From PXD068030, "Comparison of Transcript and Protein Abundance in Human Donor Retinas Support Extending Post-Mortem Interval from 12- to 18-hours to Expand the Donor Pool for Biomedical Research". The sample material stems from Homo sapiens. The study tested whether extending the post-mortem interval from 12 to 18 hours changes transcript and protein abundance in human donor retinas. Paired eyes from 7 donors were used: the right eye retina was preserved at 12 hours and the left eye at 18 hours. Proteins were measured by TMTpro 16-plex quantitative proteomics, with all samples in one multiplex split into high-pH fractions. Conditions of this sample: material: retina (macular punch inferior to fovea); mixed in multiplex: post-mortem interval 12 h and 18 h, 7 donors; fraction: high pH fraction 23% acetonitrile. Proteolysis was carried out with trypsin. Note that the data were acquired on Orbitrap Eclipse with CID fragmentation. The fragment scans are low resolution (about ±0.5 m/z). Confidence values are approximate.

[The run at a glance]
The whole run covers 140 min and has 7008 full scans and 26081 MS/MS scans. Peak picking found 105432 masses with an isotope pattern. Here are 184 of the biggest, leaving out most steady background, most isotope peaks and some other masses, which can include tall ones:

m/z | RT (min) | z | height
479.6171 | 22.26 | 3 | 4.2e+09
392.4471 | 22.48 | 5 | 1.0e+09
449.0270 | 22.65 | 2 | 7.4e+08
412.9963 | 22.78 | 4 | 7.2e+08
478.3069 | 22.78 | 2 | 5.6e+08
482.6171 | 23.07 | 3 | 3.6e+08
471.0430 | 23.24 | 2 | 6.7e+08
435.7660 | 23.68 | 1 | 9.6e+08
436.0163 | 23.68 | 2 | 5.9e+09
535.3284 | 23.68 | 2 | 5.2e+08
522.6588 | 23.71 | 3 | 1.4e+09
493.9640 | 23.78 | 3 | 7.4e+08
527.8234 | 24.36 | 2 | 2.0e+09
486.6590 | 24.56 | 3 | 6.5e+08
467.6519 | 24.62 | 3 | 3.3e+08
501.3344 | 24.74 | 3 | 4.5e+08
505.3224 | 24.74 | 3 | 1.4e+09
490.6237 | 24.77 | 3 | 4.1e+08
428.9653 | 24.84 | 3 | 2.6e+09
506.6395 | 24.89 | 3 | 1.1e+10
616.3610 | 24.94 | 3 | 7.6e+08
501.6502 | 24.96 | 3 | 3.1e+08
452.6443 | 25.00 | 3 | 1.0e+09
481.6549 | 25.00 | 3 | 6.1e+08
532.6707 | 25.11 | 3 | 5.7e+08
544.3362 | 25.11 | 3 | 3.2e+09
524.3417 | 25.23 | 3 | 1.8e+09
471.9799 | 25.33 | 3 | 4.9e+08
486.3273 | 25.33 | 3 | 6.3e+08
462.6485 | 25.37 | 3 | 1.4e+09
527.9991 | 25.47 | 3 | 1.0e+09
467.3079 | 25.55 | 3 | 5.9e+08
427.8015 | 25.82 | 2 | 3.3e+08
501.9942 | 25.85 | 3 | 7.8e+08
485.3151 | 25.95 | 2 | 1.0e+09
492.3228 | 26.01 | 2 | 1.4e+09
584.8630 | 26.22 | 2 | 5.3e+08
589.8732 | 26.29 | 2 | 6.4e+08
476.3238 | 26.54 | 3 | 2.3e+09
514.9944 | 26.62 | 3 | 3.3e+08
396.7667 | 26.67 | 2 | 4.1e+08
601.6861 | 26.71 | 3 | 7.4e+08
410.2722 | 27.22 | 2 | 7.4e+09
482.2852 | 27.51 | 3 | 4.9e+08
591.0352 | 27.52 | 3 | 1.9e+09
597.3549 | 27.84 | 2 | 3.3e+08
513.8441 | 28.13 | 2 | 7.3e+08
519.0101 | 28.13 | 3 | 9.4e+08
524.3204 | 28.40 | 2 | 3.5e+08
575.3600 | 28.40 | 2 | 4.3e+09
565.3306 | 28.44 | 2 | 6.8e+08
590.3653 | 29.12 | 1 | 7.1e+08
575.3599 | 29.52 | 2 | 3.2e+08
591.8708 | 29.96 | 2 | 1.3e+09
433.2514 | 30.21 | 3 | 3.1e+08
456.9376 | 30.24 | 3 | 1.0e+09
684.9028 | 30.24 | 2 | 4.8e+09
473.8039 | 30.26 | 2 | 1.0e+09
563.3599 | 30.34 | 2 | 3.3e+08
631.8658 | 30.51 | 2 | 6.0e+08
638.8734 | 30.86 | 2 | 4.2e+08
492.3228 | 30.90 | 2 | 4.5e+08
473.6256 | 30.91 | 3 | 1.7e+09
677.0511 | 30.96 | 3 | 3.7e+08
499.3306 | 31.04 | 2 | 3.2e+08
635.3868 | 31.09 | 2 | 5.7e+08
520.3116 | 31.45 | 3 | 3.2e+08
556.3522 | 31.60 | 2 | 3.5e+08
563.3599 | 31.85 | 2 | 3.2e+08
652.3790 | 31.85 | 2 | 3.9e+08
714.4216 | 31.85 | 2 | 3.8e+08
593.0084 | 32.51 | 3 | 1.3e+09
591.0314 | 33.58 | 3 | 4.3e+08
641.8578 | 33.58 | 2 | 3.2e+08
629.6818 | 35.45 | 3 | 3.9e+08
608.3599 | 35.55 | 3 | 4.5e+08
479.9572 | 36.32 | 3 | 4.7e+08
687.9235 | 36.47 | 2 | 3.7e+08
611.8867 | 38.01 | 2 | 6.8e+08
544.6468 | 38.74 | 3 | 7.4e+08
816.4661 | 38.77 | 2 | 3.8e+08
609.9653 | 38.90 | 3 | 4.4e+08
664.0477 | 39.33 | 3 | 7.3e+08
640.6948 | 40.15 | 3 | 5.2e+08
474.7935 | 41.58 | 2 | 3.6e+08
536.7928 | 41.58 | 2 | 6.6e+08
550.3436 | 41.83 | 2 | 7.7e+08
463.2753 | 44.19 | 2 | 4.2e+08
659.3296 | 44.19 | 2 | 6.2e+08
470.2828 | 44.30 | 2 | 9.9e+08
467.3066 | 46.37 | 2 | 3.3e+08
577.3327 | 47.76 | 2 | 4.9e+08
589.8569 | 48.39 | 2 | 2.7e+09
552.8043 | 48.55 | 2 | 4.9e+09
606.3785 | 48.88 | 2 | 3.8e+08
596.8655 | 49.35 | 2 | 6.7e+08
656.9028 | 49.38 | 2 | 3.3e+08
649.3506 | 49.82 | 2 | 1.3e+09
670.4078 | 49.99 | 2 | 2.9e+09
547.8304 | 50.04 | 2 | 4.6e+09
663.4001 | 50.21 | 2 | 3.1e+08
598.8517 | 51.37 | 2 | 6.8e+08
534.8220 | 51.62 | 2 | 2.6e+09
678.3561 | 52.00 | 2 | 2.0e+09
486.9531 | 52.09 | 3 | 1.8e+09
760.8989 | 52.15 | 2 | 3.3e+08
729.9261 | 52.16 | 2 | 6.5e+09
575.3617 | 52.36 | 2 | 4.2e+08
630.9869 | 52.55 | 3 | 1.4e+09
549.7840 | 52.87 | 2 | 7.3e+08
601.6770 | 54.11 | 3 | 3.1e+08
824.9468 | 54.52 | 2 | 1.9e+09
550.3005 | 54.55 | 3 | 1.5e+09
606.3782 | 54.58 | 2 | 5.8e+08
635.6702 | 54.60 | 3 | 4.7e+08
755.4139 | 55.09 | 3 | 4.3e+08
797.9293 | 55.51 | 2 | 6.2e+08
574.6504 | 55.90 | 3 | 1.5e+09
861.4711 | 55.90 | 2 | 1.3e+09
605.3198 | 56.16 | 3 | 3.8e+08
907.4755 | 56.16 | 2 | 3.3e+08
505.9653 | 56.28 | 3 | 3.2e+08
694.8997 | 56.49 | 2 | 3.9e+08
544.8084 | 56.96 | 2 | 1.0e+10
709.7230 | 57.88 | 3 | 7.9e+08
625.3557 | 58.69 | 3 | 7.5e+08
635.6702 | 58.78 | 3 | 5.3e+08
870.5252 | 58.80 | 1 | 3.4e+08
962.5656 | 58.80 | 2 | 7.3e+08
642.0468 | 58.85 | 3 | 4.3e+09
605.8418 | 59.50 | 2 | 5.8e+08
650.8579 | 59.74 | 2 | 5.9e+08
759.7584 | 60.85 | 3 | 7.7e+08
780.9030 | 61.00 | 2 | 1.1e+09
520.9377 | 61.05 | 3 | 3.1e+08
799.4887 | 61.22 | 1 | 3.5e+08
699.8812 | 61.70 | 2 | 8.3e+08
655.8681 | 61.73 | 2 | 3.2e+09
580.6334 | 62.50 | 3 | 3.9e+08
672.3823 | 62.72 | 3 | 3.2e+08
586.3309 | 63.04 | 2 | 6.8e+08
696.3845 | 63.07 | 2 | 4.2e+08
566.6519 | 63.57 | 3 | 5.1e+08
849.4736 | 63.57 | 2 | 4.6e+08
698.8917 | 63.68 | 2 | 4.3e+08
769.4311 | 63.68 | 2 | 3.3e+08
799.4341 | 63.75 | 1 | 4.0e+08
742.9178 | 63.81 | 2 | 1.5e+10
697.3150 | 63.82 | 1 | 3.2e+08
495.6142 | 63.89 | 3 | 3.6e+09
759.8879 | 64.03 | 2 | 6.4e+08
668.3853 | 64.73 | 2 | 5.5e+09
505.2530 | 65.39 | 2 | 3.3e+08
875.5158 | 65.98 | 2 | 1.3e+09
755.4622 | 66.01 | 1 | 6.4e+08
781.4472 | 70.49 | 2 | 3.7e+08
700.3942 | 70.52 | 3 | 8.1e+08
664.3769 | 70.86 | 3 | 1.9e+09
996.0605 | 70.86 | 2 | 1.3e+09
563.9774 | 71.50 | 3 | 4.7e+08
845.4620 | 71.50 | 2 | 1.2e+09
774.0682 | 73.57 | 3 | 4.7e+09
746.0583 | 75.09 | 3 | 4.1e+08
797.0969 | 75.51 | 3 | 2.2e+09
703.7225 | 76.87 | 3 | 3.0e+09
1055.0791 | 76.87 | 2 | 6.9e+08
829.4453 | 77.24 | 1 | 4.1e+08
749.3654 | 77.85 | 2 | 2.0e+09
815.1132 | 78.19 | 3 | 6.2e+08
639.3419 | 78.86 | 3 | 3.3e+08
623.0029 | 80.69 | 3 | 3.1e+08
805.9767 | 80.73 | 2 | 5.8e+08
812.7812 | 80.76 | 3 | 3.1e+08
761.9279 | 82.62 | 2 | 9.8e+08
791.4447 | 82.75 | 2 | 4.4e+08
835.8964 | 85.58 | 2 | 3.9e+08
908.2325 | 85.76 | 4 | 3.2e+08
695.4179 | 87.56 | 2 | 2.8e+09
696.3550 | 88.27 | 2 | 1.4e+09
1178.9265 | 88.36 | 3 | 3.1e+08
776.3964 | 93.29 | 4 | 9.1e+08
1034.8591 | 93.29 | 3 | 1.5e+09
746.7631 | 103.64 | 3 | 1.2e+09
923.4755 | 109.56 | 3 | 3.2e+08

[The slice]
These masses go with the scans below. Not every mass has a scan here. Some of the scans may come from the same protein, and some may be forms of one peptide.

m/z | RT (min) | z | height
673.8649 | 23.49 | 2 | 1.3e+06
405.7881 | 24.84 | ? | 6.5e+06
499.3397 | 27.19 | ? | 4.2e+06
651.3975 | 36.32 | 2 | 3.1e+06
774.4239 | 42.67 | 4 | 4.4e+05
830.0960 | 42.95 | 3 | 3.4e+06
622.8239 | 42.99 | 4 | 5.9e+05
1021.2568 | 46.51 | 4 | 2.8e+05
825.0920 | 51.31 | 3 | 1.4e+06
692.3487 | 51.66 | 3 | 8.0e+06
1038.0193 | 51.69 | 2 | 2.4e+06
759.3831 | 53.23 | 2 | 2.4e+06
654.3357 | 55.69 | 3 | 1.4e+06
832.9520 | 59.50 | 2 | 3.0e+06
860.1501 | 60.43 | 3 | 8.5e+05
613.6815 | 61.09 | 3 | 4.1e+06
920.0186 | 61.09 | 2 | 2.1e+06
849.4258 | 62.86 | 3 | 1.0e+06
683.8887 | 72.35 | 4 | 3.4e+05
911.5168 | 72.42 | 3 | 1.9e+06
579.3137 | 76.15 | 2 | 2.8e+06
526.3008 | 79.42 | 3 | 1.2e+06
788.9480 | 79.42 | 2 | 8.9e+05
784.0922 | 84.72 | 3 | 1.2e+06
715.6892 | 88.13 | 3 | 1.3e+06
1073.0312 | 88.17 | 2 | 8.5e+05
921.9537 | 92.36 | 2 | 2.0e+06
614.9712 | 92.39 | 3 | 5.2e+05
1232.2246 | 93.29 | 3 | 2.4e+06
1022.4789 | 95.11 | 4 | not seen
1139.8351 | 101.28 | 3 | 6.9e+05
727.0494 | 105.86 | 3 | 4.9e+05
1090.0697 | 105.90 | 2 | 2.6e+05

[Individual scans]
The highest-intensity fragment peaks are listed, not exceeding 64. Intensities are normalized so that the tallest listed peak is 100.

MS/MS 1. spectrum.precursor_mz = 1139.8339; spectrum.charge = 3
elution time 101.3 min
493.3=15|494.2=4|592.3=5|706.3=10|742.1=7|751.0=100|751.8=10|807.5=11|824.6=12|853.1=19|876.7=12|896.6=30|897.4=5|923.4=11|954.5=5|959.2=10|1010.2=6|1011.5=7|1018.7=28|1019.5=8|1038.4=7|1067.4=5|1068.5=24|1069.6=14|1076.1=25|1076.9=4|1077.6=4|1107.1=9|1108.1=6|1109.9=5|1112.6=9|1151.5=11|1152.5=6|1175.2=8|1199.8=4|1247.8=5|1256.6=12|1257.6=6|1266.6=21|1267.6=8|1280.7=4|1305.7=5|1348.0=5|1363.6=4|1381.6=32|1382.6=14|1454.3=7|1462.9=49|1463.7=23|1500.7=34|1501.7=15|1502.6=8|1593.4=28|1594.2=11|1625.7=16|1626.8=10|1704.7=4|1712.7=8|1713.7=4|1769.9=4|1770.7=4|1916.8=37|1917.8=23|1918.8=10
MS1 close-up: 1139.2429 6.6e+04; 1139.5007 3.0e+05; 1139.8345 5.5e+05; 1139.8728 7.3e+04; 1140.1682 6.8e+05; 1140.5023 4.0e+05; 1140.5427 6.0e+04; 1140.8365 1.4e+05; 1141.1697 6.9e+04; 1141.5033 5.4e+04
Best candidate: [TMTpro]-N[Deamidated]GEEGMDIDDPFSGFPM[Oxidation]GMGGFTNVNFGR as its M+1 isotope - 90%
Protein: DnaJ homolog subfamily B member 1 (DNAJB1, P25685)
Fragment annotation: y14++ at 751.0; b25++ at 1462.9; b15 at 1916.8; y14 at 1500.7; b10 at 1381.6; y17++ at 896.6; y19++ at 1018.7; b27++ at 1593.4; y20++ at 1076.1; y10 at 1068.5; b15 iso1 at 1917.8; b9 at 1266.6; y16++ at 853.1; b12 at 1625.7; y14 iso1 at 1501.7; y4 at 493.3; b10 iso1 at 1382.6; y10 iso1 at 1069.6; y12 at 1256.6; b14-H2O++ at 876.7; y15++ at 824.6; y7 at 807.5; b8 at 1151.5; b6 at 923.4; b15++ at 959.2; y6 at 706.3; b12 iso1 at 1626.8; b9 iso1 at 1267.6; b13 at 1712.7; b19++ at 1175.2; b7 at 1038.4; y9 at 1011.5; b8 iso1 at 1152.5; y12 iso1 at 1257.6; y23++ at 1247.8; y8 at 954.5; y5 at 592.3; b22++ at 1305.7; y16 at 1704.7; b13 iso1 at 1713.7; b14 at 1769.9; b14 iso1 at 1770.7; y11 at 1199.8; b10-H2O at 1363.6; y4 iso1 at 494.2

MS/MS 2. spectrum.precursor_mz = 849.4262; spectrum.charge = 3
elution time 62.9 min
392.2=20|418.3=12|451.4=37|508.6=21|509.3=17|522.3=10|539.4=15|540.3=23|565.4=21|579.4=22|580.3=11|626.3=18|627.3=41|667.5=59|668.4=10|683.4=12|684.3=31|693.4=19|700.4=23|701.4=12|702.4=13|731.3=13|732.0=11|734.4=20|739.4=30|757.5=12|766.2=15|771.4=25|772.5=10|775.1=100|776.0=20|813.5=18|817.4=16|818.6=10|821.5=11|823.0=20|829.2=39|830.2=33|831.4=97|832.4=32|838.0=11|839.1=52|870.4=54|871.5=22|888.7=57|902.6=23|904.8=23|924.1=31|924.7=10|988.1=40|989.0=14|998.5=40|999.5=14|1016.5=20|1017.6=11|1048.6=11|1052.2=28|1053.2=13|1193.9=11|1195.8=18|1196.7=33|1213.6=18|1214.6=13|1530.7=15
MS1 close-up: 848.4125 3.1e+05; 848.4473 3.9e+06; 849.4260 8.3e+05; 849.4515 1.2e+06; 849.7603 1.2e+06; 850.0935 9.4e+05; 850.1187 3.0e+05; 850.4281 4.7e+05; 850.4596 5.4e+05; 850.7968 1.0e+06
Best candidate: SDQLQQAVQSQGFINYC[Carbamidomethyl]QK[TMTpro] - 99%
Protein: Protein transport protein Sec31A (SEC31A, O94979)
Fragment annotation: y10++ at 775.1; y8++ at 667.5; y12++ at 888.7; b8 at 870.4; y11++ at 839.1; y14++ at 988.1; b9 at 998.5; y1 at 451.4; y13++ at 924.1; y3 at 739.4; y15++ at 1052.2; b7 at 771.4; b6 at 700.4; y4 at 902.6; b8 iso1 at 871.5; y2 at 579.4; y6++ at 565.4; b15++ at 823.0; y5 at 1016.5; b11 at 1213.6; b14 at 1530.7; b11 iso1 at 1214.6; y9++ at 731.3; b6-NH3 at 683.4; b6 iso1 at 701.4; b18++ at 1048.6; y5 iso1 at 1017.6; y2 iso1 at 580.3; b7 iso1 at 772.5

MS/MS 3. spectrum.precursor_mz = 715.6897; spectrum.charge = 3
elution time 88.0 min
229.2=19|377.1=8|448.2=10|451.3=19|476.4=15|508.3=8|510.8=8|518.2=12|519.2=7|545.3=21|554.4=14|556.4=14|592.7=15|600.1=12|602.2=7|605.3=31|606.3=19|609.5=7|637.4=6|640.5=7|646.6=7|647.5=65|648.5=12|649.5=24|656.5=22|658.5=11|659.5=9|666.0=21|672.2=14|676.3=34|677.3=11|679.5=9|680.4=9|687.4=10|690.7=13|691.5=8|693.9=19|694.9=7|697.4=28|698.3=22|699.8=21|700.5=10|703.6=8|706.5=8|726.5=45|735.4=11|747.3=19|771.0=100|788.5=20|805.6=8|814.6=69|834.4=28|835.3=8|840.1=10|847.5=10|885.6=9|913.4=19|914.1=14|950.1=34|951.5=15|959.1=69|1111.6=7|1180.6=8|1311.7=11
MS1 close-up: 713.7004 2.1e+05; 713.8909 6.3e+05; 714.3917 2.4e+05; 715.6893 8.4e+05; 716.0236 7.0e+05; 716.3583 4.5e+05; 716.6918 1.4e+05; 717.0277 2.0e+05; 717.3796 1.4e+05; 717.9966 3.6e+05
Best candidate: [TMTpro]-LQLEYC[Carbamidomethyl]SLSAASC[Carbamidomethyl]EPL - 99%
Protein: Ribonuclease inhibitor (RNH1, P13489)
Fragment annotation: b11++ at 771.0; b12++ at 814.6; b14++ at 959.1; b8-H2O++ at 647.5; b10-H2O++ at 726.5; y6 at 676.3; b14-H2O++ at 950.1; y5 at 605.3; y8 at 834.4; b8++ at 656.5; b9++ at 699.8; b4 at 788.5; y2 at 229.2; y7 at 747.3; b5++ at 476.4; b5 at 951.5; b6++ at 556.4; y4 at 518.2; b8 at 1311.7; y6 iso1 at 677.3; b10++ at 735.4; b13-H2O++ at 885.6; b12-H2O++ at 805.6; y8 iso1 at 835.3; b7-H2O at 1180.6; b6 at 1111.6

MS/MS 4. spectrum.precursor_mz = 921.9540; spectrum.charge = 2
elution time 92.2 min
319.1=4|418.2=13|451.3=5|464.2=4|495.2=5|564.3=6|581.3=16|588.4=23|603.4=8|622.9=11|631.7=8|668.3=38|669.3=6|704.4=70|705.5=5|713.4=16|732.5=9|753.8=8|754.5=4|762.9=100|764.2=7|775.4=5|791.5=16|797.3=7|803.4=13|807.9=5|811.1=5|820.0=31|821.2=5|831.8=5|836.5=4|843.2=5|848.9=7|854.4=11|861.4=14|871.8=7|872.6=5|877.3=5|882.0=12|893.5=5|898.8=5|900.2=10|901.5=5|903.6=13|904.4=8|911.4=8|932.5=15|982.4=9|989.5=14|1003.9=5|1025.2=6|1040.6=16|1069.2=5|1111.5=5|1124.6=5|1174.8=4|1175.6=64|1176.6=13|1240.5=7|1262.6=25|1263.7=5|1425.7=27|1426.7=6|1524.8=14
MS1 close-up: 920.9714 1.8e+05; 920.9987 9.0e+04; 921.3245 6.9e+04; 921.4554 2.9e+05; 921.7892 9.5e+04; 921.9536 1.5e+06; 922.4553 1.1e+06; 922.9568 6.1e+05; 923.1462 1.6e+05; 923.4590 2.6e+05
Best candidate: [TMTpro]-GQIEEAGWSYVGGW - 99%
Protein: ATP-dependent 6-phosphofructokinase, muscle type (PFKM, P08237)
Fragment annotation: a4 at 704.4; b8 at 1175.6; y6 at 668.3; b10 at 1425.7; b9 at 1262.6; y5 at 581.3; b6 at 932.5; b7 at 989.5; b5 at 861.4; b11 at 1524.8; y4 at 418.2; b8 iso1 at 1176.6; y7 at 854.4; b4 at 732.5; y9 at 982.4; b3 at 603.4; y8 at 911.4; y11 at 1240.5; y6 iso1 at 669.3; b10 iso1 at 1426.7; y10 at 1111.5; y8-H2O at 893.5; b9 iso1 at 1263.7; y7-H2O at 836.5; y3 at 319.1

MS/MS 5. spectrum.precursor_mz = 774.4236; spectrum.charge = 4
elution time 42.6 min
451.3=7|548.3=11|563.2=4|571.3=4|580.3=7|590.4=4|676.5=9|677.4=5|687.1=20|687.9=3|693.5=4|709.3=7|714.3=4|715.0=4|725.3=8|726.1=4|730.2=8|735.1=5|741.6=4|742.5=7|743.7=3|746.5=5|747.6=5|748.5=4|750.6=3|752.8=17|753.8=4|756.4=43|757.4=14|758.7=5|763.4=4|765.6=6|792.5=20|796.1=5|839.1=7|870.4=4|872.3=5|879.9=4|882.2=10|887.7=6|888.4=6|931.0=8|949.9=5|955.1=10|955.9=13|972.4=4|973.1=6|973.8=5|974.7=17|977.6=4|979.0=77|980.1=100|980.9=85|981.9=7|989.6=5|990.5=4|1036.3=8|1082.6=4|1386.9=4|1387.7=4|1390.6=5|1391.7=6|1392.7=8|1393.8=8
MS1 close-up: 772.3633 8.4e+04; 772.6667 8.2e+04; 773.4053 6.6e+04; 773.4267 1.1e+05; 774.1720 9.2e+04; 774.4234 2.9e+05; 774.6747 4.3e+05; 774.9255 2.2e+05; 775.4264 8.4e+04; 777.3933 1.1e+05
Best candidate: [TMTpro]-EETQEDK[TMTpro]DC[Carbamidomethyl]PIK[TMTpro]EEK[TMTpro] - 99%
Protein: Tyrosine-protein phosphatase non-receptor type 1 (PTPN1, P18031)
Fragment annotation: y7++ at 756.4; y9+++ at 687.1; b8++ or b4 at 792.5; y6++ at 676.5; b6 at 1036.3; y2 at 580.3; y1 at 451.3; y3 at 709.3; b7++ at 735.1; b2 at 563.2; b11++ at 977.6

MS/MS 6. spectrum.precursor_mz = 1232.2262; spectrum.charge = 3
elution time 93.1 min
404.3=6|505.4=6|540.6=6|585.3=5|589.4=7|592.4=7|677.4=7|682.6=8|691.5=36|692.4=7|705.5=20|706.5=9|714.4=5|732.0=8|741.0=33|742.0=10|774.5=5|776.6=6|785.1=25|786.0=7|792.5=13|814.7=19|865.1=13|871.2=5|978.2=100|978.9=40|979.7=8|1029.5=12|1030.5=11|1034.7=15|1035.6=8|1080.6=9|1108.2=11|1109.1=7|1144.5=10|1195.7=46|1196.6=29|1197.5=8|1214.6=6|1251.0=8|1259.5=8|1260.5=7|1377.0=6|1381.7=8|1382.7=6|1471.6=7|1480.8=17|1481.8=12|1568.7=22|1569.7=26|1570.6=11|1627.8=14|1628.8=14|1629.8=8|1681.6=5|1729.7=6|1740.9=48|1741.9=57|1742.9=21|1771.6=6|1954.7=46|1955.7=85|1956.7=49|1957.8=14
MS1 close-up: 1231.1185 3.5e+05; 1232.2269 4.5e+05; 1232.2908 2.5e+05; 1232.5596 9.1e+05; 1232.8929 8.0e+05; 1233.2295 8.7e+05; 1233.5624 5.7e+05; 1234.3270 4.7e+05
Best candidate: [TMTpro]-VTSLSC[Carbamidomethyl]GADWVFIPEC[Carbamidomethyl]PPDDDWEEHLC[Carbamidomethyl]R - 99%
Protein: ATP-dependent 6-phosphofructokinase, muscle type (PFKM, P08237)
Fragment annotation: y15++ at 978.2; b13 iso1 at 1741.9; b13 at 1740.9; y15 at 1954.7; b9 at 1195.7; b10++ at 691.5; b11++ at 741.0; b9 iso1 at 1196.6; y12 iso1 at 1569.7; y12++ at 785.1; y12 at 1568.7; b4 at 705.5; b12++ at 814.7; b11 at 1480.8; y16++ at 1034.7; b12 iso1 at 1628.8; b12 at 1627.8; y13++ at 865.1; b5 at 792.5; b11 iso1 at 1481.8; y7 at 1029.5; y17++ at 1108.2; y8 at 1144.5; b8 at 1080.6; b4 iso1 at 706.5; y9 at 1259.5; b10 at 1381.7; y11 at 1471.6; a4 at 677.4; y9 iso1 at 1260.5; b3 at 592.4; b1 at 404.3; b10 iso1 at 1382.7; b2 at 505.4; y4 at 585.3; y5 at 714.4; b5-H2O at 774.5

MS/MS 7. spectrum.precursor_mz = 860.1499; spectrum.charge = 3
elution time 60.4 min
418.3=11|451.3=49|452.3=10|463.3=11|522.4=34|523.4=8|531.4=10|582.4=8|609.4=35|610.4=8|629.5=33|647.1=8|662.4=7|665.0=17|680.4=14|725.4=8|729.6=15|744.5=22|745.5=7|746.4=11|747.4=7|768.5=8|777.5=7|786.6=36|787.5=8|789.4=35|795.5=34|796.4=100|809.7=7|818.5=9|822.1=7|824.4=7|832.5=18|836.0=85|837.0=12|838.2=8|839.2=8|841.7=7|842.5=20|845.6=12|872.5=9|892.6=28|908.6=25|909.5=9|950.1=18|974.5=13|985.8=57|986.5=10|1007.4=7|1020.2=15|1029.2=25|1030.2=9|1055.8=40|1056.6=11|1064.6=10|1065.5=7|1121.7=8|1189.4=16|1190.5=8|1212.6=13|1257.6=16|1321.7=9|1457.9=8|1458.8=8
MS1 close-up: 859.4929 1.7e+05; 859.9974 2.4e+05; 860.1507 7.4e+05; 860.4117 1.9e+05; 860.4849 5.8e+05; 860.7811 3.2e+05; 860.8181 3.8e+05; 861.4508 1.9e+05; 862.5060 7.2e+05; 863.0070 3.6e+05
Best candidate: [TMTpro]-SAPAITQGQVAEGGVLDASAK[TMTpro] - 99%
Protein: Protein 4.1 (EPB41, P11171)
Fragment annotation: b15++ at 836.0; b18++ at 985.8; y1 at 451.3; b20-H2O++ at 1055.8; b14++ at 786.6; y3 at 609.4; y5 at 795.5; y2 at 522.4; b10++ at 629.5; b16++ at 892.6; y6 at 908.6; b19++ at 1029.2; b5 at 744.5; b17++ at 950.1; b11++ at 665.0; b10 at 1257.6; b19-H2O++ at 1020.2; b12++ at 729.6; y4 at 680.4; y17++ at 974.5; b6 at 845.6; b2 at 463.3; y8 at 1064.6; y1 iso1 at 452.3; y11 at 1321.7; y6 iso1 at 909.5; y9 at 1121.7; y3 iso1 at 610.4; y2 iso1 at 523.4; b12 iso1 at 1458.8; b12 at 1457.9; y8 iso1 at 1065.5; b5 iso1 at 745.5; y4-H2O at 662.4

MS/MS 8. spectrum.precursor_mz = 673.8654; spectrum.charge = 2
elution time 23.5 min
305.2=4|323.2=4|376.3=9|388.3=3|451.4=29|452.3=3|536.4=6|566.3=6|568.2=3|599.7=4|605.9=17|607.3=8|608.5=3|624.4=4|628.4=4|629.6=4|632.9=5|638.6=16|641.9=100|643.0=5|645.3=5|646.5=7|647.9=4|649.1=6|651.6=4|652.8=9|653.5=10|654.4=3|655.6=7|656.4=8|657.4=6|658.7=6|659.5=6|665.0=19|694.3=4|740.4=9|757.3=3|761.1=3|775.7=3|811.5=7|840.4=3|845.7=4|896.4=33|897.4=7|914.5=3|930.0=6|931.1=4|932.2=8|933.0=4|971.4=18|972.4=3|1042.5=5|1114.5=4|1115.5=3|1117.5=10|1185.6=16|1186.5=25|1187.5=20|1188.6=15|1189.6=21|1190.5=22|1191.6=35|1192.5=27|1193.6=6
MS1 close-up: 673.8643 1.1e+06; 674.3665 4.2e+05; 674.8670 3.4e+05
Best candidate: [TMTpro]-AC[Carbamidomethyl]ASSDK[TMTpro] - 99%
Protein: WD repeat-containing protein 7 (WDR7, Q9Y4E6)
Fragment annotation: b6 at 896.4; y1 at 451.4; precursor-H2O++ at 665.0; y6 at 971.4; y3 at 653.5; y4 at 740.4; b1 at 376.3; b3 at 607.3; y5 at 811.5; b6 iso1 at 897.4; b2 at 536.4; y2 at 566.3; b4 at 694.3; y1 iso1 at 452.3; y6 iso1 at 972.4; y3 iso1 at 654.4

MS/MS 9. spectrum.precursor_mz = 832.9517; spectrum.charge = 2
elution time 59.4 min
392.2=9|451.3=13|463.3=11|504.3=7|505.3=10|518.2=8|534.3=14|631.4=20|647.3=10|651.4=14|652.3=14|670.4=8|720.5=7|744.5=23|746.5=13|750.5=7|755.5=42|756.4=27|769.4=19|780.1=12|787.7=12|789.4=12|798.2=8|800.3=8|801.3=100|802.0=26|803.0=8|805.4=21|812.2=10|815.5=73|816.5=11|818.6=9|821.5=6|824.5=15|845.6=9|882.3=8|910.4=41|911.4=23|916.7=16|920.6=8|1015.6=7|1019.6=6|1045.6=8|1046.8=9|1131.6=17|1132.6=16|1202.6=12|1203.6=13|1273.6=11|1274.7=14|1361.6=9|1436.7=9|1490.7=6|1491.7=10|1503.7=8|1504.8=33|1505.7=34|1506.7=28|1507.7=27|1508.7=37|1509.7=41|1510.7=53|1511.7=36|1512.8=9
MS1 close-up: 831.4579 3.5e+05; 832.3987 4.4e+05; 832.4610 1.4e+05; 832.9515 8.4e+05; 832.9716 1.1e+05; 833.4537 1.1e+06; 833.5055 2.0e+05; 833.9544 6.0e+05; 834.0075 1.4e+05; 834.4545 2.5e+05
Best candidate: [TMTpro]-SAASC[Carbamidomethyl]EPLASVLR - 70%; alternatively something unlisted - 30%
Protein: Ribonuclease inhibitor (RNH1, P13489), if the peptide is right
Fragment annotation: y7 at 755.5; b6 at 910.4; b6 iso1 at 911.4; y10 at 1131.6; y10 iso1 at 1132.6; b3 at 534.3; y11 at 1202.6; b2 at 463.3; y12 at 1273.6; b1 at 392.2; b12 at 1490.7

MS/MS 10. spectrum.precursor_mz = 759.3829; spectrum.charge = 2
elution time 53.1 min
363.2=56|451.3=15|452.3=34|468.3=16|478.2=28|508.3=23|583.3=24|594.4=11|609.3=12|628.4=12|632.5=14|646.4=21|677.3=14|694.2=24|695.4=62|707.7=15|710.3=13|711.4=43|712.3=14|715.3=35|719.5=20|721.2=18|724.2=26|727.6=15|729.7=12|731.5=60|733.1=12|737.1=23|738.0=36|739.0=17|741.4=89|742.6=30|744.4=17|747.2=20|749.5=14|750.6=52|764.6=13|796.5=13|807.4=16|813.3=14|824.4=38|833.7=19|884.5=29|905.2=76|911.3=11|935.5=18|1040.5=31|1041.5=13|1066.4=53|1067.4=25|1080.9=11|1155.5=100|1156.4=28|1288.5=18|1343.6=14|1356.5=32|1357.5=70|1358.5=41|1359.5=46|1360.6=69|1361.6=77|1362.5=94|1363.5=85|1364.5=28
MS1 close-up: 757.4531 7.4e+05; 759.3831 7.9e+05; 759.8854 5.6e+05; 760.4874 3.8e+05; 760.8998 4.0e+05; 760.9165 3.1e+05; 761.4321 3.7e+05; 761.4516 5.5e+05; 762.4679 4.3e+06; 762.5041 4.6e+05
Best candidate: [TMTpro]-FMQISEDSTR - 99%
Protein: SLIT-ROBO Rho GTPase-activating protein 1 (SRGAP1, Q7Z6B7)
Fragment annotation: b7 at 1155.5; y3 at 363.2; y9 at 1066.4; precursor-H2O++ at 750.6; b3 at 711.4; b4 at 824.4; b1 at 452.3; b6 at 1040.5; y4 at 478.2; b7 iso1 at 1156.4; y9 iso1 at 1067.4; b2 at 583.3; y6 at 694.2; y8 at 935.5; y8++ at 468.3; y7 or b4-NH3 at 807.4; y6-NH3 at 677.3; b9 at 1343.6; b3 iso1 at 712.3; a4 at 796.5; b6 iso1 at 1041.5; b5 at 911.3

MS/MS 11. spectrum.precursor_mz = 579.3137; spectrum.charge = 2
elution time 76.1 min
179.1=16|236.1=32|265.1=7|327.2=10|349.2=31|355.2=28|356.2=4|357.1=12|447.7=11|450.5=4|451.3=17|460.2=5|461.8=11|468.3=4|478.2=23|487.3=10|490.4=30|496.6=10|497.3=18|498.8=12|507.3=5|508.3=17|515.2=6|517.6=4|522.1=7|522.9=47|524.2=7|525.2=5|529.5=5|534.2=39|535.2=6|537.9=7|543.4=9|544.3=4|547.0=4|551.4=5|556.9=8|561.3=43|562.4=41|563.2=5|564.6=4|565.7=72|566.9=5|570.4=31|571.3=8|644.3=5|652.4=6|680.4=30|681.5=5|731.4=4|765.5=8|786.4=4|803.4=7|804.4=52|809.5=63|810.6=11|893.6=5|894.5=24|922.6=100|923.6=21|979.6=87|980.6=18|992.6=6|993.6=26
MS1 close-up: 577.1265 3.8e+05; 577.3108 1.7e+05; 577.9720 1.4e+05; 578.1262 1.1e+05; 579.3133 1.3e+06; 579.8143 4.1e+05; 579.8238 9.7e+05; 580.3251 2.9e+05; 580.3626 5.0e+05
Best candidate: [TMTpro]-YLVELGC[Carbamidomethyl] - 98%
Protein: Importin subunit alpha-5 (KPNA1, P52294)
Fragment annotation: b5 at 922.6; b6 at 979.6; b4 at 809.5; y2 at 236.1; y3 at 349.2; precursor-H2O++ at 570.4; b3 at 680.4; a5 at 894.5; y4 at 478.2; b5 iso1 at 923.6; b6 iso1 at 980.6; y1 at 179.1; b4 iso1 at 810.6; a3 at 652.4; b3 iso1 at 681.5; y4-H2O at 460.2; b1 at 468.3

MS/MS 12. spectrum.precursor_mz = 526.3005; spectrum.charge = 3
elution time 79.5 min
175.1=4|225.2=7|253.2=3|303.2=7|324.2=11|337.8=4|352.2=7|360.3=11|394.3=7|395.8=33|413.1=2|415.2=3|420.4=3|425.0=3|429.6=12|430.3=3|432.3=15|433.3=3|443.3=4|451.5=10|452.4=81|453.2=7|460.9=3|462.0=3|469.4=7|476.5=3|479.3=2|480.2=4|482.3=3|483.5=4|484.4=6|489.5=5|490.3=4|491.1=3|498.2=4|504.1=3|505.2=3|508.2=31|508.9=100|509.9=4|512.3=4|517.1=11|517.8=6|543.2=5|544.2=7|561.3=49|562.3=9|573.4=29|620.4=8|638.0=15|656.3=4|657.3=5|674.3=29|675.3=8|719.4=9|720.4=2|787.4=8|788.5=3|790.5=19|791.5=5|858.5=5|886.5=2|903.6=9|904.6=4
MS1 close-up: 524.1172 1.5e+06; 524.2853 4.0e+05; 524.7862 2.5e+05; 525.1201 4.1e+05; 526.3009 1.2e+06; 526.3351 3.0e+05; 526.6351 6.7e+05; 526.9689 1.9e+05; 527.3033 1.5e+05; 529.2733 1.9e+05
Best candidate: [TMTpro]-DSLVALLEEQR - 99%
Protein: [F-actin]-monooxygenase MICAL3 (MICAL3, Q7RTP6)
Fragment annotation: b7++ at 508.9; b6++ at 452.4; y4 at 561.3; b5++ at 395.8; b8++ at 573.4; y5 at 674.3; b5 at 790.5; y3 at 432.3; b9++ at 638.0; y7++ at 429.6; b4++ at 360.3; b4 at 719.4; y4 iso1 at 562.3; b6 at 903.6; b3 at 620.4; y6 at 787.4; y5 iso1 at 675.3; y2 at 303.2; y4-NH3 at 544.2; y6++ at 394.3; y7 at 858.5; b5 iso1 at 791.5; y4-H2O at 543.2; y1 at 175.1; b6 iso1 at 904.6; y5++ at 337.8; y3-NH3 at 415.2; y6 iso1 at 788.5; y3 iso1 at 433.3; b4 iso1 at 720.4

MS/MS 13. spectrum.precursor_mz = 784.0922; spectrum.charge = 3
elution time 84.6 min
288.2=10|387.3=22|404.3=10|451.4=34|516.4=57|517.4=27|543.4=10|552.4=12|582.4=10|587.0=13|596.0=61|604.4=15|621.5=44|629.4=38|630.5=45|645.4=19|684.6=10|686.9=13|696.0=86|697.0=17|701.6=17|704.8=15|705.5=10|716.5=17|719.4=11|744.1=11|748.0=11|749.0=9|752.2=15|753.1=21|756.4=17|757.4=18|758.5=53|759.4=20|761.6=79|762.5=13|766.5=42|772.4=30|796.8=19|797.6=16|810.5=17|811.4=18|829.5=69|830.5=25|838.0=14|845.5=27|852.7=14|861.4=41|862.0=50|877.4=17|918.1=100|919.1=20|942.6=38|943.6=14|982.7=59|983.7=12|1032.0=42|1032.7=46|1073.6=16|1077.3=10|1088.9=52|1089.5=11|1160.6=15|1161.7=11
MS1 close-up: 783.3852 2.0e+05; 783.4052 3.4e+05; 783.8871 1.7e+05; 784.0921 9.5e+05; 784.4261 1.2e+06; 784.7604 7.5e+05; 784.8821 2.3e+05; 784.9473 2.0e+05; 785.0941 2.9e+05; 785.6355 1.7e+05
Best candidate: [TMTpro]-VIQAEGSNSSMLAEIEVLR - 99%
Protein: Leucine zipper protein 1 (LUZP1, Q86V48)
Fragment annotation: b15++ at 918.1; b11-H2O++ at 696.0; b12++ at 761.6; y7 at 829.5; b9++ at 596.0; b16++ at 982.7; y4 at 516.4; y6 at 758.5; b18++ at 1088.9; b10-H2O++ at 630.5; b17++ at 1032.0; b14++ at 861.4; y8 at 942.6; y5 at 629.4; b5 at 845.5; y7 iso1 at 830.5; y3 at 387.3; y6 iso1 at 759.4; b13++ at 796.8; b3 at 645.4; b4 at 716.5; y9 at 1073.6; y10 at 1160.6; y8 iso1 at 943.6; b9-H2O++ at 587.0; y10 iso1 at 1161.7; b1 at 404.3; y2 at 288.2

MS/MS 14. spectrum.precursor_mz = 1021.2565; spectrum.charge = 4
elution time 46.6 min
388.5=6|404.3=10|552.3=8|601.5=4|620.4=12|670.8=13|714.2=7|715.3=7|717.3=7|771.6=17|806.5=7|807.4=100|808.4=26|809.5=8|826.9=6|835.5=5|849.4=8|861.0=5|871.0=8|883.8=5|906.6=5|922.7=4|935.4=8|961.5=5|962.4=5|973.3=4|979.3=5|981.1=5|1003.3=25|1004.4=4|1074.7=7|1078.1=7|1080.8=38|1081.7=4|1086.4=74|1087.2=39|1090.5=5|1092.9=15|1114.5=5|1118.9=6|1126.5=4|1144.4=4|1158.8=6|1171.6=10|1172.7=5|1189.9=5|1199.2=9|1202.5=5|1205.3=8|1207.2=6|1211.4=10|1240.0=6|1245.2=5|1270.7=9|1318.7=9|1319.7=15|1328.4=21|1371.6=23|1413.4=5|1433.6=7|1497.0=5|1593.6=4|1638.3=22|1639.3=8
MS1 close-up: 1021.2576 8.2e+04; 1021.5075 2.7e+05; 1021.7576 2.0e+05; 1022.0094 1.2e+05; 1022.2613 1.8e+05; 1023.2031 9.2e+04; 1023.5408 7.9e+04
Best candidate: [TMTpro]-GTGSGGQLQDLDC[Carbamidomethyl]SSSDDEGAAQNSTK[TMTpro]PSATK[TMTpro] - 99%
Protein: Signal recognition particle receptor subunit alpha (SRPRA, P08240)
Fragment annotation: y5 at 807.4; y5 iso1 at 808.4; b25++ at 1371.6; b27++ at 1638.3; b24++ at 1328.4; y9++ at 771.6; y7++ at 670.8; y6++ at 620.4; y5++ at 404.3; b21++ at 1171.6; b11 at 1318.7; y11++ at 871.0; y2 at 552.3; y13++ at 935.4; b7 at 849.4; b12 at 1433.6; y10++ at 835.5; y12++ at 906.6; b9 at 1090.5; y23++ at 1497.0; y16++ at 1114.5; y19++ at 1245.2; b13 at 1593.6

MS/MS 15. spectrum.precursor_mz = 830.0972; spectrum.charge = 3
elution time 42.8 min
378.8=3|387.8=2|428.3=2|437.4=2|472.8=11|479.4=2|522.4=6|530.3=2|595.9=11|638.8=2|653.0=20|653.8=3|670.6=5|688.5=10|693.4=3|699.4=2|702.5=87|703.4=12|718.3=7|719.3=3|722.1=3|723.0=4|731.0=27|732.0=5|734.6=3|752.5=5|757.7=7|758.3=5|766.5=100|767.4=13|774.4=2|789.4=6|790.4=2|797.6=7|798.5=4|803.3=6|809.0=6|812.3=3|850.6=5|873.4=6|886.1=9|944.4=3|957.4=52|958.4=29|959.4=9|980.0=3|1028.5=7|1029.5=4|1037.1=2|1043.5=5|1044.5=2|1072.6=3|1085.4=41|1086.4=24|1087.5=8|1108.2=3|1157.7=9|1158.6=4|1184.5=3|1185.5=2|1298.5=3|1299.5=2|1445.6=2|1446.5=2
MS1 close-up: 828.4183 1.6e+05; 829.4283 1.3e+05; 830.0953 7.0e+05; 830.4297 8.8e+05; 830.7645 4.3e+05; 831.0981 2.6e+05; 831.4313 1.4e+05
Best candidate: [TMTpro]-SGSHTVAVM[Oxidation]NVGAPAAGMNAAVR - 99%
Protein: ATP-dependent 6-phosphofructokinase, muscle type (PFKM, P08237)
Fragment annotation: b13++ at 766.5; b11++ at 702.5; y10 at 957.4; y12 at 1085.4; y10 iso1 at 958.4; b12++ at 731.0; y12 iso1 at 1086.4; b10++ at 653.0; b9++ at 595.9; b7++ at 472.8; b22++ at 1157.7; b16++ at 886.1; y11 at 1028.5; y7 at 718.3; b8++ at 522.4; y8 at 789.4; b6 at 873.4; b8 at 1043.5; b15++ at 850.6; y11 iso1 at 1029.5; y14 at 1298.5; b21++ at 1108.2; b7 at 944.4; y7 iso1 at 719.3; y13 at 1184.5; b18++ at 980.0; b20++ at 1072.6; y15 at 1445.6; b19++ at 1037.1; b8 iso1 at 1044.5; y14 iso1 at 1299.5; y15 iso1 at 1446.5; y10++ at 479.4; y5 at 530.3; y8 iso1 at 790.4; y13 iso1 at 1185.5; b5 at 774.4

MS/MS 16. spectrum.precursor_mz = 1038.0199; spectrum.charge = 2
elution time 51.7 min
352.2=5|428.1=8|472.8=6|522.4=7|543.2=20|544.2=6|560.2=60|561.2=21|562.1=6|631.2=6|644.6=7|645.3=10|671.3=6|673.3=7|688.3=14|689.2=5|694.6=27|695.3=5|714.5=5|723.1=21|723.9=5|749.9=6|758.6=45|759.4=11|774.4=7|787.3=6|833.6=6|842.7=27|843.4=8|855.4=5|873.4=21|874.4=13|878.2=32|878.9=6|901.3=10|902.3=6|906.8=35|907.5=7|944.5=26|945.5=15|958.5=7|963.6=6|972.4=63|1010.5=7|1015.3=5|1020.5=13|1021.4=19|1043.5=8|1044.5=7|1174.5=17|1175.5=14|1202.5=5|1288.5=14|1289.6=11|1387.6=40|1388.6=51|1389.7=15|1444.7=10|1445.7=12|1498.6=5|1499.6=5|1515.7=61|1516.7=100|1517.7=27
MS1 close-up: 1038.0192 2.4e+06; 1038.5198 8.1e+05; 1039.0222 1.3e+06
Relative to scan 15, the neutral mass is about 413.24 Da lighter. Recurring here: that scan's b5, b6, b7 and b8.
Best candidate: [TMTpro]-SGSHTVAVMNVGAPAAGMN - 99%
Protein: ATP-dependent 6-phosphofructokinase, muscle type (PFKM, P08237)
Fragment annotation: b18++ at 972.4; b13 at 1515.7; y6 at 560.2; b13++ at 758.6; b11 at 1387.6; y18++ or b15++ at 842.7; b7 at 944.5; b6 at 873.4; y6 iso1 at 561.2; y6-NH3 at 543.2; b9 at 1174.5; b7 iso1 at 945.5; b10 at 1288.5; y8 at 688.3; b9 iso1 at 1175.5; b6 iso1 at 874.4; b10 iso1 at 1289.6; a4 at 645.3; b12 at 1444.7; y10 at 901.3; b8 at 1043.5; b4 at 673.3; b5 at 774.4; y8-NH3 at 671.3; y10 iso1 at 902.3; y7 at 631.2; y9 at 787.3; y6-NH3 iso1 at 544.2; y11-NH3 at 1015.3; y13 at 1202.5; b13-NH3 iso1 at 1499.6; b6-H2O at 855.4; b13-NH3 at 1498.6; y8 iso1 at 689.2

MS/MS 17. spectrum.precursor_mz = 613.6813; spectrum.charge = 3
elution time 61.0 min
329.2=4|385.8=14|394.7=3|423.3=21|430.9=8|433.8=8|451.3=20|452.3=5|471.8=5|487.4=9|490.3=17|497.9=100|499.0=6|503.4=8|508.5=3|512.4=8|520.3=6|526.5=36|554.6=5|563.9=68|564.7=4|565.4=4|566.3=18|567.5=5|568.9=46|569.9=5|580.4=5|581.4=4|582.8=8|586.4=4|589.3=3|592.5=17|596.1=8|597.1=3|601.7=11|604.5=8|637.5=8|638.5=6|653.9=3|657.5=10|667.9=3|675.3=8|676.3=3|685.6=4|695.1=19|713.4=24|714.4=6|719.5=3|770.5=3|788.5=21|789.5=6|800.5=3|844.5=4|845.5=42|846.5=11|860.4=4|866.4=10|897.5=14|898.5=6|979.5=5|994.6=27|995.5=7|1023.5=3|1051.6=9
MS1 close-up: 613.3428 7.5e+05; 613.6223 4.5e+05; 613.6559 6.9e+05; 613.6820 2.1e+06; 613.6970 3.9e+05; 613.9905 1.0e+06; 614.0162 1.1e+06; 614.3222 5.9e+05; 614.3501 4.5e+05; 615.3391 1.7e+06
Best candidate: [TMTpro]-EGPSLGPPPVASALSR - 90%
Protein: E3 ubiquitin-protein ligase BRE1B (RNF40, O75150)
Fragment annotation: y10++ at 497.9; b9++ at 568.9; b6 at 845.5; y11++ at 526.5; y10 at 994.6; b5 at 788.5; b6++ at 423.3; y9 at 897.5; b6 iso1 at 846.5; b4-H2O at 657.5; y11 at 1051.6; y12++ at 582.8; b4 at 675.3; y10 iso1 at 995.5; y9 iso1 at 898.5; b8++ at 520.3; y6-H2O at 586.4; y8 at 800.5; b11++ at 653.9; b5-H2O at 770.5; b4 iso1 at 676.3

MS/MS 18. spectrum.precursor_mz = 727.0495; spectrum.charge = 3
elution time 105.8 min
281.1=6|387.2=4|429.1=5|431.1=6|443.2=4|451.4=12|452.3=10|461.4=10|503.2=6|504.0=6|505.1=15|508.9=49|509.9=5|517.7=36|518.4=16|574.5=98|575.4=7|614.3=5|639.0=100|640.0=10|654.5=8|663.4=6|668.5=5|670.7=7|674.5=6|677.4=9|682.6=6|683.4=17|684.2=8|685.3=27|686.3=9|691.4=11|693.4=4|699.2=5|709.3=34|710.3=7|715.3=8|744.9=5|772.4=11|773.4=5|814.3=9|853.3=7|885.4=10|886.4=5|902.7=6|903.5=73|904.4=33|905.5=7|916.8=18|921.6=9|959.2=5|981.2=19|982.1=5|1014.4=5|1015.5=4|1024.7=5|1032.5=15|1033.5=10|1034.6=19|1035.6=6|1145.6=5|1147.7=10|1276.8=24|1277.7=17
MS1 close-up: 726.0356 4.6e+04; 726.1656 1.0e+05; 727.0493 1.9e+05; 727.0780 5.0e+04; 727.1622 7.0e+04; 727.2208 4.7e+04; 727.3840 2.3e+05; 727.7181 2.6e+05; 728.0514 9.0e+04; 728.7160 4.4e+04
Best candidate: [TMTpro]-LLC[Carbamidomethyl]ETLLEPGC[Carbamidomethyl]QLESL - 90%
Protein: Ribonuclease inhibitor (RNH1, P13489)
Fragment annotation: b8++ at 639.0; b7++ at 574.5; y8 at 903.5; b6++ at 517.7; y8 iso1 at 904.4; b8 at 1276.8; b14++ at 981.2; b6 at 1034.6; b13++ at 916.8; b8 iso1 at 1277.7; y9 at 1032.5; b3 at 691.4; y8-H2O at 885.4; y9 iso1 at 1033.5; y4 or b5++ at 461.4; b7 at 1147.7; b5 at 921.6; a3 at 663.4; b6 iso1 at 1035.6; y10 at 1145.6; y9-H2O at 1014.4; b15++ at 1024.7

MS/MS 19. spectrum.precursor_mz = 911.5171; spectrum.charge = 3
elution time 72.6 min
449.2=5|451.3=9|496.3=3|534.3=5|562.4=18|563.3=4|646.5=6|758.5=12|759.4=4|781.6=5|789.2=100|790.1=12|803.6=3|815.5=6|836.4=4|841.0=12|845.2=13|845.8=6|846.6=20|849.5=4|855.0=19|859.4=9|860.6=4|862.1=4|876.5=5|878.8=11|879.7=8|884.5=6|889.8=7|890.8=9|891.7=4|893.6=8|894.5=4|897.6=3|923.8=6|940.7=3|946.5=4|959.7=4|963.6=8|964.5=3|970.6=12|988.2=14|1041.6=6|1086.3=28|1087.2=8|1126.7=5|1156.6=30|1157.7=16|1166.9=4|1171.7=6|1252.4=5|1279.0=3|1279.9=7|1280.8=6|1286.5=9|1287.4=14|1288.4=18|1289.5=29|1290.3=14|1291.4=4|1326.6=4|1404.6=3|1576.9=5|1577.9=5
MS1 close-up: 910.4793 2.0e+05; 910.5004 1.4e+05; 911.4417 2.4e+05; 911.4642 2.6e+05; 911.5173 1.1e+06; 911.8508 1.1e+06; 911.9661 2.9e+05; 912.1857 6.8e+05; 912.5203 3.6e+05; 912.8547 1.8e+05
Best candidate: [TMTpro]-SGLPVGPEN[Deamidated]GVELSK[TMTpro]EELIR - 90%
Protein: Signal recognition particle receptor subunit alpha (SRPRA, P08240)
Fragment annotation: y11++ at 789.2; b9 at 1156.6; y17++ at 1086.3; y12++ at 846.6; b3 at 562.4; b9 iso1 at 1157.7; y15++ at 988.2; b5 at 758.5; b19++ at 1279.9; y8++ at 646.5; b6 at 815.5; b8 at 1041.6; a3 at 534.3; y11 at 1576.9; y11 iso1 at 1577.9; b2 at 449.2; y14++ at 959.7; b5 iso1 at 759.4; b3 iso1 at 563.3

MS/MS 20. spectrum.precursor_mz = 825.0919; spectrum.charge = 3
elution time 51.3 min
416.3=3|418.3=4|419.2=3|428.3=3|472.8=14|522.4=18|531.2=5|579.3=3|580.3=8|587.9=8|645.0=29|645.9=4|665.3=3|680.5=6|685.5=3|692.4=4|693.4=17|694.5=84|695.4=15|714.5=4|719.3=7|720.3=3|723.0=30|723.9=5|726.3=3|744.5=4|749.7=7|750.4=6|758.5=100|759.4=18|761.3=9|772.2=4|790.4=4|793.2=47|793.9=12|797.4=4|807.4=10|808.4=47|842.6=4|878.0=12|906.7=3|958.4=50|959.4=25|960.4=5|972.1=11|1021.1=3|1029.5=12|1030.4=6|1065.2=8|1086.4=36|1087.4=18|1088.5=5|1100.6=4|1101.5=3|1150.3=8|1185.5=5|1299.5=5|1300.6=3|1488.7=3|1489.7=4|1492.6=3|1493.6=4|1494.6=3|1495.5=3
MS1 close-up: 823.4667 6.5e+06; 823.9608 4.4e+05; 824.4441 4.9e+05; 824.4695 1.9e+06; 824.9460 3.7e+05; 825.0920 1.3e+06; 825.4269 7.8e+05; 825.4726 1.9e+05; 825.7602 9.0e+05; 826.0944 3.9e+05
Compared with scan 15, this peptide measures about 15.02 Da lighter. The peaks in common include that scan's b7++ and b8++. Shifted by that mass, divided by the ion's charge: scan 15's b12++ to 723.0, b13++ to 758.5, b15++ to 842.6, b18++ to 972.1, b20++ to 1065.2.
Best candidate: [TMTpro]-SGSHTVAVMNVGAPAAGMN[Deamidated]AAVR - 98%
Protein: ATP-dependent 6-phosphofructokinase, muscle type (PFKM, P08237)
Fragment annotation: b13++ at 758.5; b11++ at 694.5; y10 at 958.4; y12 at 1086.4; b12++ at 723.0; b10++ at 645.0; y10 iso1 at 959.4; y12 iso1 at 1087.4; b8++ at 522.4; b7++ at 472.8; b16++ at 878.0; y11 or b19++ at 1029.5; b18++ at 972.1; b14++ at 807.4; b22++ at 1150.3; b20++ at 1065.2; b9++ at 587.9; y7 at 719.3; y14 at 1299.5; y5 at 531.2; y13 at 1185.5; b15++ at 842.6; y8 at 790.4; b21++ at 1100.6; y14 iso1 at 1300.6; y7 iso1 at 720.3; y4 at 416.3; b17++ at 906.7

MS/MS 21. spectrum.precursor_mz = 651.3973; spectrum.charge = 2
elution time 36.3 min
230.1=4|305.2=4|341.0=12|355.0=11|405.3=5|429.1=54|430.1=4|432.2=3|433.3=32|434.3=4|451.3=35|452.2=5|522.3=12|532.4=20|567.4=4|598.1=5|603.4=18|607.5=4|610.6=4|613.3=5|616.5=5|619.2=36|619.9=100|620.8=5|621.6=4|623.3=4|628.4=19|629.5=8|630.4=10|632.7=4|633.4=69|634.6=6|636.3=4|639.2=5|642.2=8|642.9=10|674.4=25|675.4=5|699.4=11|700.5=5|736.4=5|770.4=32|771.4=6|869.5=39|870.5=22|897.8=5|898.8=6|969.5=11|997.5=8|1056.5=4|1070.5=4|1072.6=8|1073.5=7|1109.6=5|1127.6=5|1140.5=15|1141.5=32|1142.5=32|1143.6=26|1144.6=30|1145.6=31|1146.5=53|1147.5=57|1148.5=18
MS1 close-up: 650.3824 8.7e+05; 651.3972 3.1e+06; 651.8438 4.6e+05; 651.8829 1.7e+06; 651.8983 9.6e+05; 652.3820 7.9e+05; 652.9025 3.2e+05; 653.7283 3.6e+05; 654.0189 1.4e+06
Best candidate: [TMTpro]-QVAAPVVSAR - 99%
Protein: WD repeat-containing protein 7 (WDR7, Q9Y4E6)
Fragment annotation: y9 at 869.5; b1 at 433.3; y8 at 770.4; b4 at 674.4; b2 at 532.4; y6 at 628.4; b3 at 603.4; y7 at 699.4; b7 at 969.5; y6 iso1 at 629.5; b5 at 771.4; b4 iso1 at 675.4; b9 at 1127.6; b9-H2O at 1109.6; y7 iso1 at 700.5; a1 at 405.3; b1 iso1 at 434.3; b8 at 1056.5; y4 at 432.2

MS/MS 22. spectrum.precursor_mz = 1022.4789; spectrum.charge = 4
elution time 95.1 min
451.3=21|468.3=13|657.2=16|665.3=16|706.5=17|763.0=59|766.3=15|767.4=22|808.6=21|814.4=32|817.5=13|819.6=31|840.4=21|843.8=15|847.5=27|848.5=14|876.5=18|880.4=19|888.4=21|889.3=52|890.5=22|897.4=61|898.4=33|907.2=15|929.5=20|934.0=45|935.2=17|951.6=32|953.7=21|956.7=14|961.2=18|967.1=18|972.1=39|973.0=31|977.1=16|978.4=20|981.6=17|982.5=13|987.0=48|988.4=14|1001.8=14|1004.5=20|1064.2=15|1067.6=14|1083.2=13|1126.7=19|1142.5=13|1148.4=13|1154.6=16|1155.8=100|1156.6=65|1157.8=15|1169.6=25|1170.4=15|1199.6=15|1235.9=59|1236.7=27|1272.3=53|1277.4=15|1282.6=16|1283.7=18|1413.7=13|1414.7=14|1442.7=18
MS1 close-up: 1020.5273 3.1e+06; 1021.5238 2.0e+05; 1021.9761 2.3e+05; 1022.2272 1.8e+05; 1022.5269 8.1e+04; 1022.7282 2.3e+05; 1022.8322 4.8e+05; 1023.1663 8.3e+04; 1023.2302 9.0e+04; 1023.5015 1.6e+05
Best candidate: [TMTpro]-DTVNLYTSSGC[Carbamidomethyl]LC[Carbamidomethyl]PPLNVNEEYIIMGYEDEER as its M+2 isotope - 60%; alternatively something unlisted - 40%
Protein: Secreted frizzled-related protein 3 (FRZB, Q92765), if the peptide is right
Fragment annotation: y19++ at 1155.8; y7 at 897.4; y20++ at 1235.9; y7 iso1 at 898.4; y10-H2O at 1236.7; b5 at 847.5; y6 at 840.4; y7-NH3 at 880.4; b5 iso1 at 848.5

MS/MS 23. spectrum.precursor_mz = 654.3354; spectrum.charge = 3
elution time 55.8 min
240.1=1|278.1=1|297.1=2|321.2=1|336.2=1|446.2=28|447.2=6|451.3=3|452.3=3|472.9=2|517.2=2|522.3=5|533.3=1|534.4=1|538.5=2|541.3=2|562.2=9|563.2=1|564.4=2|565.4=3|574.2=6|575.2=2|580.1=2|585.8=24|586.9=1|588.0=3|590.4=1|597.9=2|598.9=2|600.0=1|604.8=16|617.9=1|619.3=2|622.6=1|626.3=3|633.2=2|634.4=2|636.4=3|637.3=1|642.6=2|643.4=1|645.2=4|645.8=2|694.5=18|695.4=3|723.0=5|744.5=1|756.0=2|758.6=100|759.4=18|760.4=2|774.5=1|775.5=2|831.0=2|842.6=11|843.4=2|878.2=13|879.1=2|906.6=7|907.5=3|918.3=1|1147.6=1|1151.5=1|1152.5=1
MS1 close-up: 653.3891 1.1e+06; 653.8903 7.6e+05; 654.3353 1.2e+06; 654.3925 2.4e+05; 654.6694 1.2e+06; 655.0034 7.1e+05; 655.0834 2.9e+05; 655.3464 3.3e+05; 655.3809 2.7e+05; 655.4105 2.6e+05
Relative to scan 16, this peptide measures about 114.04 Da lighter. Shared peaks include scan 16's b13++. Shifted by that mass: that scan's y6 to 446.2 (y5 here), y8 to 574.2 (y7 here).
Best candidate: [TMTpro]-SGSHTVAVMNVGAPAAGM - 98%
Protein: ATP-dependent 6-phosphofructokinase, muscle type (PFKM, P08237)
Fragment annotation: b13++ at 758.6; y5 at 446.2; b11++ at 694.5; b16++ at 878.2; b15++ at 842.6; b17++ at 906.6; y7 at 574.2; y5 iso1 at 447.2; b8++ at 522.3; b12++ at 723.0; b9++ at 588.0; y7 iso1 at 575.2

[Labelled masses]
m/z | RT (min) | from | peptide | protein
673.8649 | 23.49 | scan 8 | [TMTpro]-AC[Carbamidomethyl]ASSDK[TMTpro] | WDR7
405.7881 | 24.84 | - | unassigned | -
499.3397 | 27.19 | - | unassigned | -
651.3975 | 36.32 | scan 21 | [TMTpro]-QVAAPVVSAR | WDR7
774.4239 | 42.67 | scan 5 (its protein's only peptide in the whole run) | [TMTpro]-EETQEDK[TMTpro]DC[Carbamidomethyl]PIK[TMTpro]EEK[TMTpro] | PTPN1 (rests on one peptide)
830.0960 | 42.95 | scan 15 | [TMTpro]-SGSHTVAVM[Oxidation]NVGAPAAGMNAAVR | PFKM
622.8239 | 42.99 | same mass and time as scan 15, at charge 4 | [TMTpro]-SGSHTVAVM[Oxidation]NVGAPAAGMNAAVR | PFKM
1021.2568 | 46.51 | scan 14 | [TMTpro]-GTGSGGQLQDLDC[Carbamidomethyl]SSSDDEGAAQNSTK[TMTpro]PSATK[TMTpro] | SRPRA
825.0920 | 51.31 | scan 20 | [TMTpro]-SGSHTVAVMNVGAPAAGMN[Deamidated]AAVR | PFKM
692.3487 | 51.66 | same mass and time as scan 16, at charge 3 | [TMTpro]-SGSHTVAVMNVGAPAAGMN | PFKM
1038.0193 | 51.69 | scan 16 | [TMTpro]-SGSHTVAVMNVGAPAAGMN | PFKM
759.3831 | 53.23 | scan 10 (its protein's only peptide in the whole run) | [TMTpro]-FMQISEDSTR | SRGAP1 (rests on one peptide)
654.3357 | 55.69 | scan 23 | [TMTpro]-SGSHTVAVMNVGAPAAGM | PFKM
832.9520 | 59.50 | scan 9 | [TMTpro]-SAASC[Carbamidomethyl]EPLASVLR (uncertain) | RNH1, if the peptide is right
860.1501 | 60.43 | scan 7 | [TMTpro]-SAPAITQGQVAEGGVLDASAK[TMTpro] | EPB41
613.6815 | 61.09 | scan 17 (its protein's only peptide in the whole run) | [TMTpro]-EGPSLGPPPVASALSR | RNF40 (rests on one peptide)
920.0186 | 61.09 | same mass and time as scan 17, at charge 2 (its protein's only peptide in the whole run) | [TMTpro]-EGPSLGPPPVASALSR | RNF40 (rests on one peptide)
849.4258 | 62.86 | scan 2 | SDQLQQAVQSQGFINYC[Carbamidomethyl]QK[TMTpro] | SEC31A
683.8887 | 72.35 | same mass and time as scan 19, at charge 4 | [TMTpro]-SGLPVGPEN[Deamidated]GVELSK[TMTpro]EELIR | SRPRA
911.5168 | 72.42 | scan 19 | [TMTpro]-SGLPVGPEN[Deamidated]GVELSK[TMTpro]EELIR | SRPRA
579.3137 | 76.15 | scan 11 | [TMTpro]-YLVELGC[Carbamidomethyl] | KPNA1
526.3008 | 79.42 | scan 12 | [TMTpro]-DSLVALLEEQR | MICAL3
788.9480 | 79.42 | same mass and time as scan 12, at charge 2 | [TMTpro]-DSLVALLEEQR | MICAL3
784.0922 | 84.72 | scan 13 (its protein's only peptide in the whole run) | [TMTpro]-VIQAEGSNSSMLAEIEVLR | LUZP1 (rests on one peptide)
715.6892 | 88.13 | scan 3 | [TMTpro]-LQLEYC[Carbamidomethyl]SLSAASC[Carbamidomethyl]EPL | RNH1
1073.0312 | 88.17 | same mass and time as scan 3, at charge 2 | [TMTpro]-LQLEYC[Carbamidomethyl]SLSAASC[Carbamidomethyl]EPL | RNH1
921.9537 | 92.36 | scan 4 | [TMTpro]-GQIEEAGWSYVGGW | PFKM
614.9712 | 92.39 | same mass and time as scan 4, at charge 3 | [TMTpro]-GQIEEAGWSYVGGW | PFKM
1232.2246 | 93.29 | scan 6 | [TMTpro]-VTSLSC[Carbamidomethyl]GADWVFIPEC[Carbamidomethyl]PPDDDWEEHLC[Carbamidomethyl]R | PFKM
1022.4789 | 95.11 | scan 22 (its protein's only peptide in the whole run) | [TMTpro]-DTVNLYTSSGC[Carbamidomethyl]LC[Carbamidomethyl]PPLNVNEEYIIMGYEDEER as its M+2 isotope (uncertain) | FRZB, if the peptide is right (rests on one peptide)
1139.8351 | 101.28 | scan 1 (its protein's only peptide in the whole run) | [TMTpro]-N[Deamidated]GEEGMDIDDPFSGFPM[Oxidation]GMGGFTNVNFGR as its M+1 isotope | DNAJB1 (rests on one peptide)
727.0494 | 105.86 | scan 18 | [TMTpro]-LLC[Carbamidomethyl]ETLLEPGC[Carbamidomethyl]QLESL | RNH1
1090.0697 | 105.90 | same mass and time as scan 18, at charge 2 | [TMTpro]-LLC[Carbamidomethyl]ETLLEPGC[Carbamidomethyl]QLESL | RNH1

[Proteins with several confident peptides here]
- Scans 3 and 18: 2 peptides of Ribonuclease inhibitor (RNH1, P13489). These scans cover residues 147-162 and 303-318 of its 461 residues. Scan 9 may belong here too.
- Scans 4, 6, 15, 16, 20 and 23: 5 peptides of ATP-dependent 6-phosphofructokinase, muscle type (PFKM, P08237). These scans cover residues 218-245, 398-420 and 446-459 of its 780 residues.
- Scans 8 and 21: 2 peptides of WD repeat-containing protein 7 (WDR7, Q9Y4E6). These scans cover residues 73-79 and 949-958 of its 1490 residues.
- Scans 14 and 19: 2 peptides of Signal recognition particle receptor subunit alpha (SRPRA, P08240). These scans cover residues 192-211 and 283-314 of its 638 residues.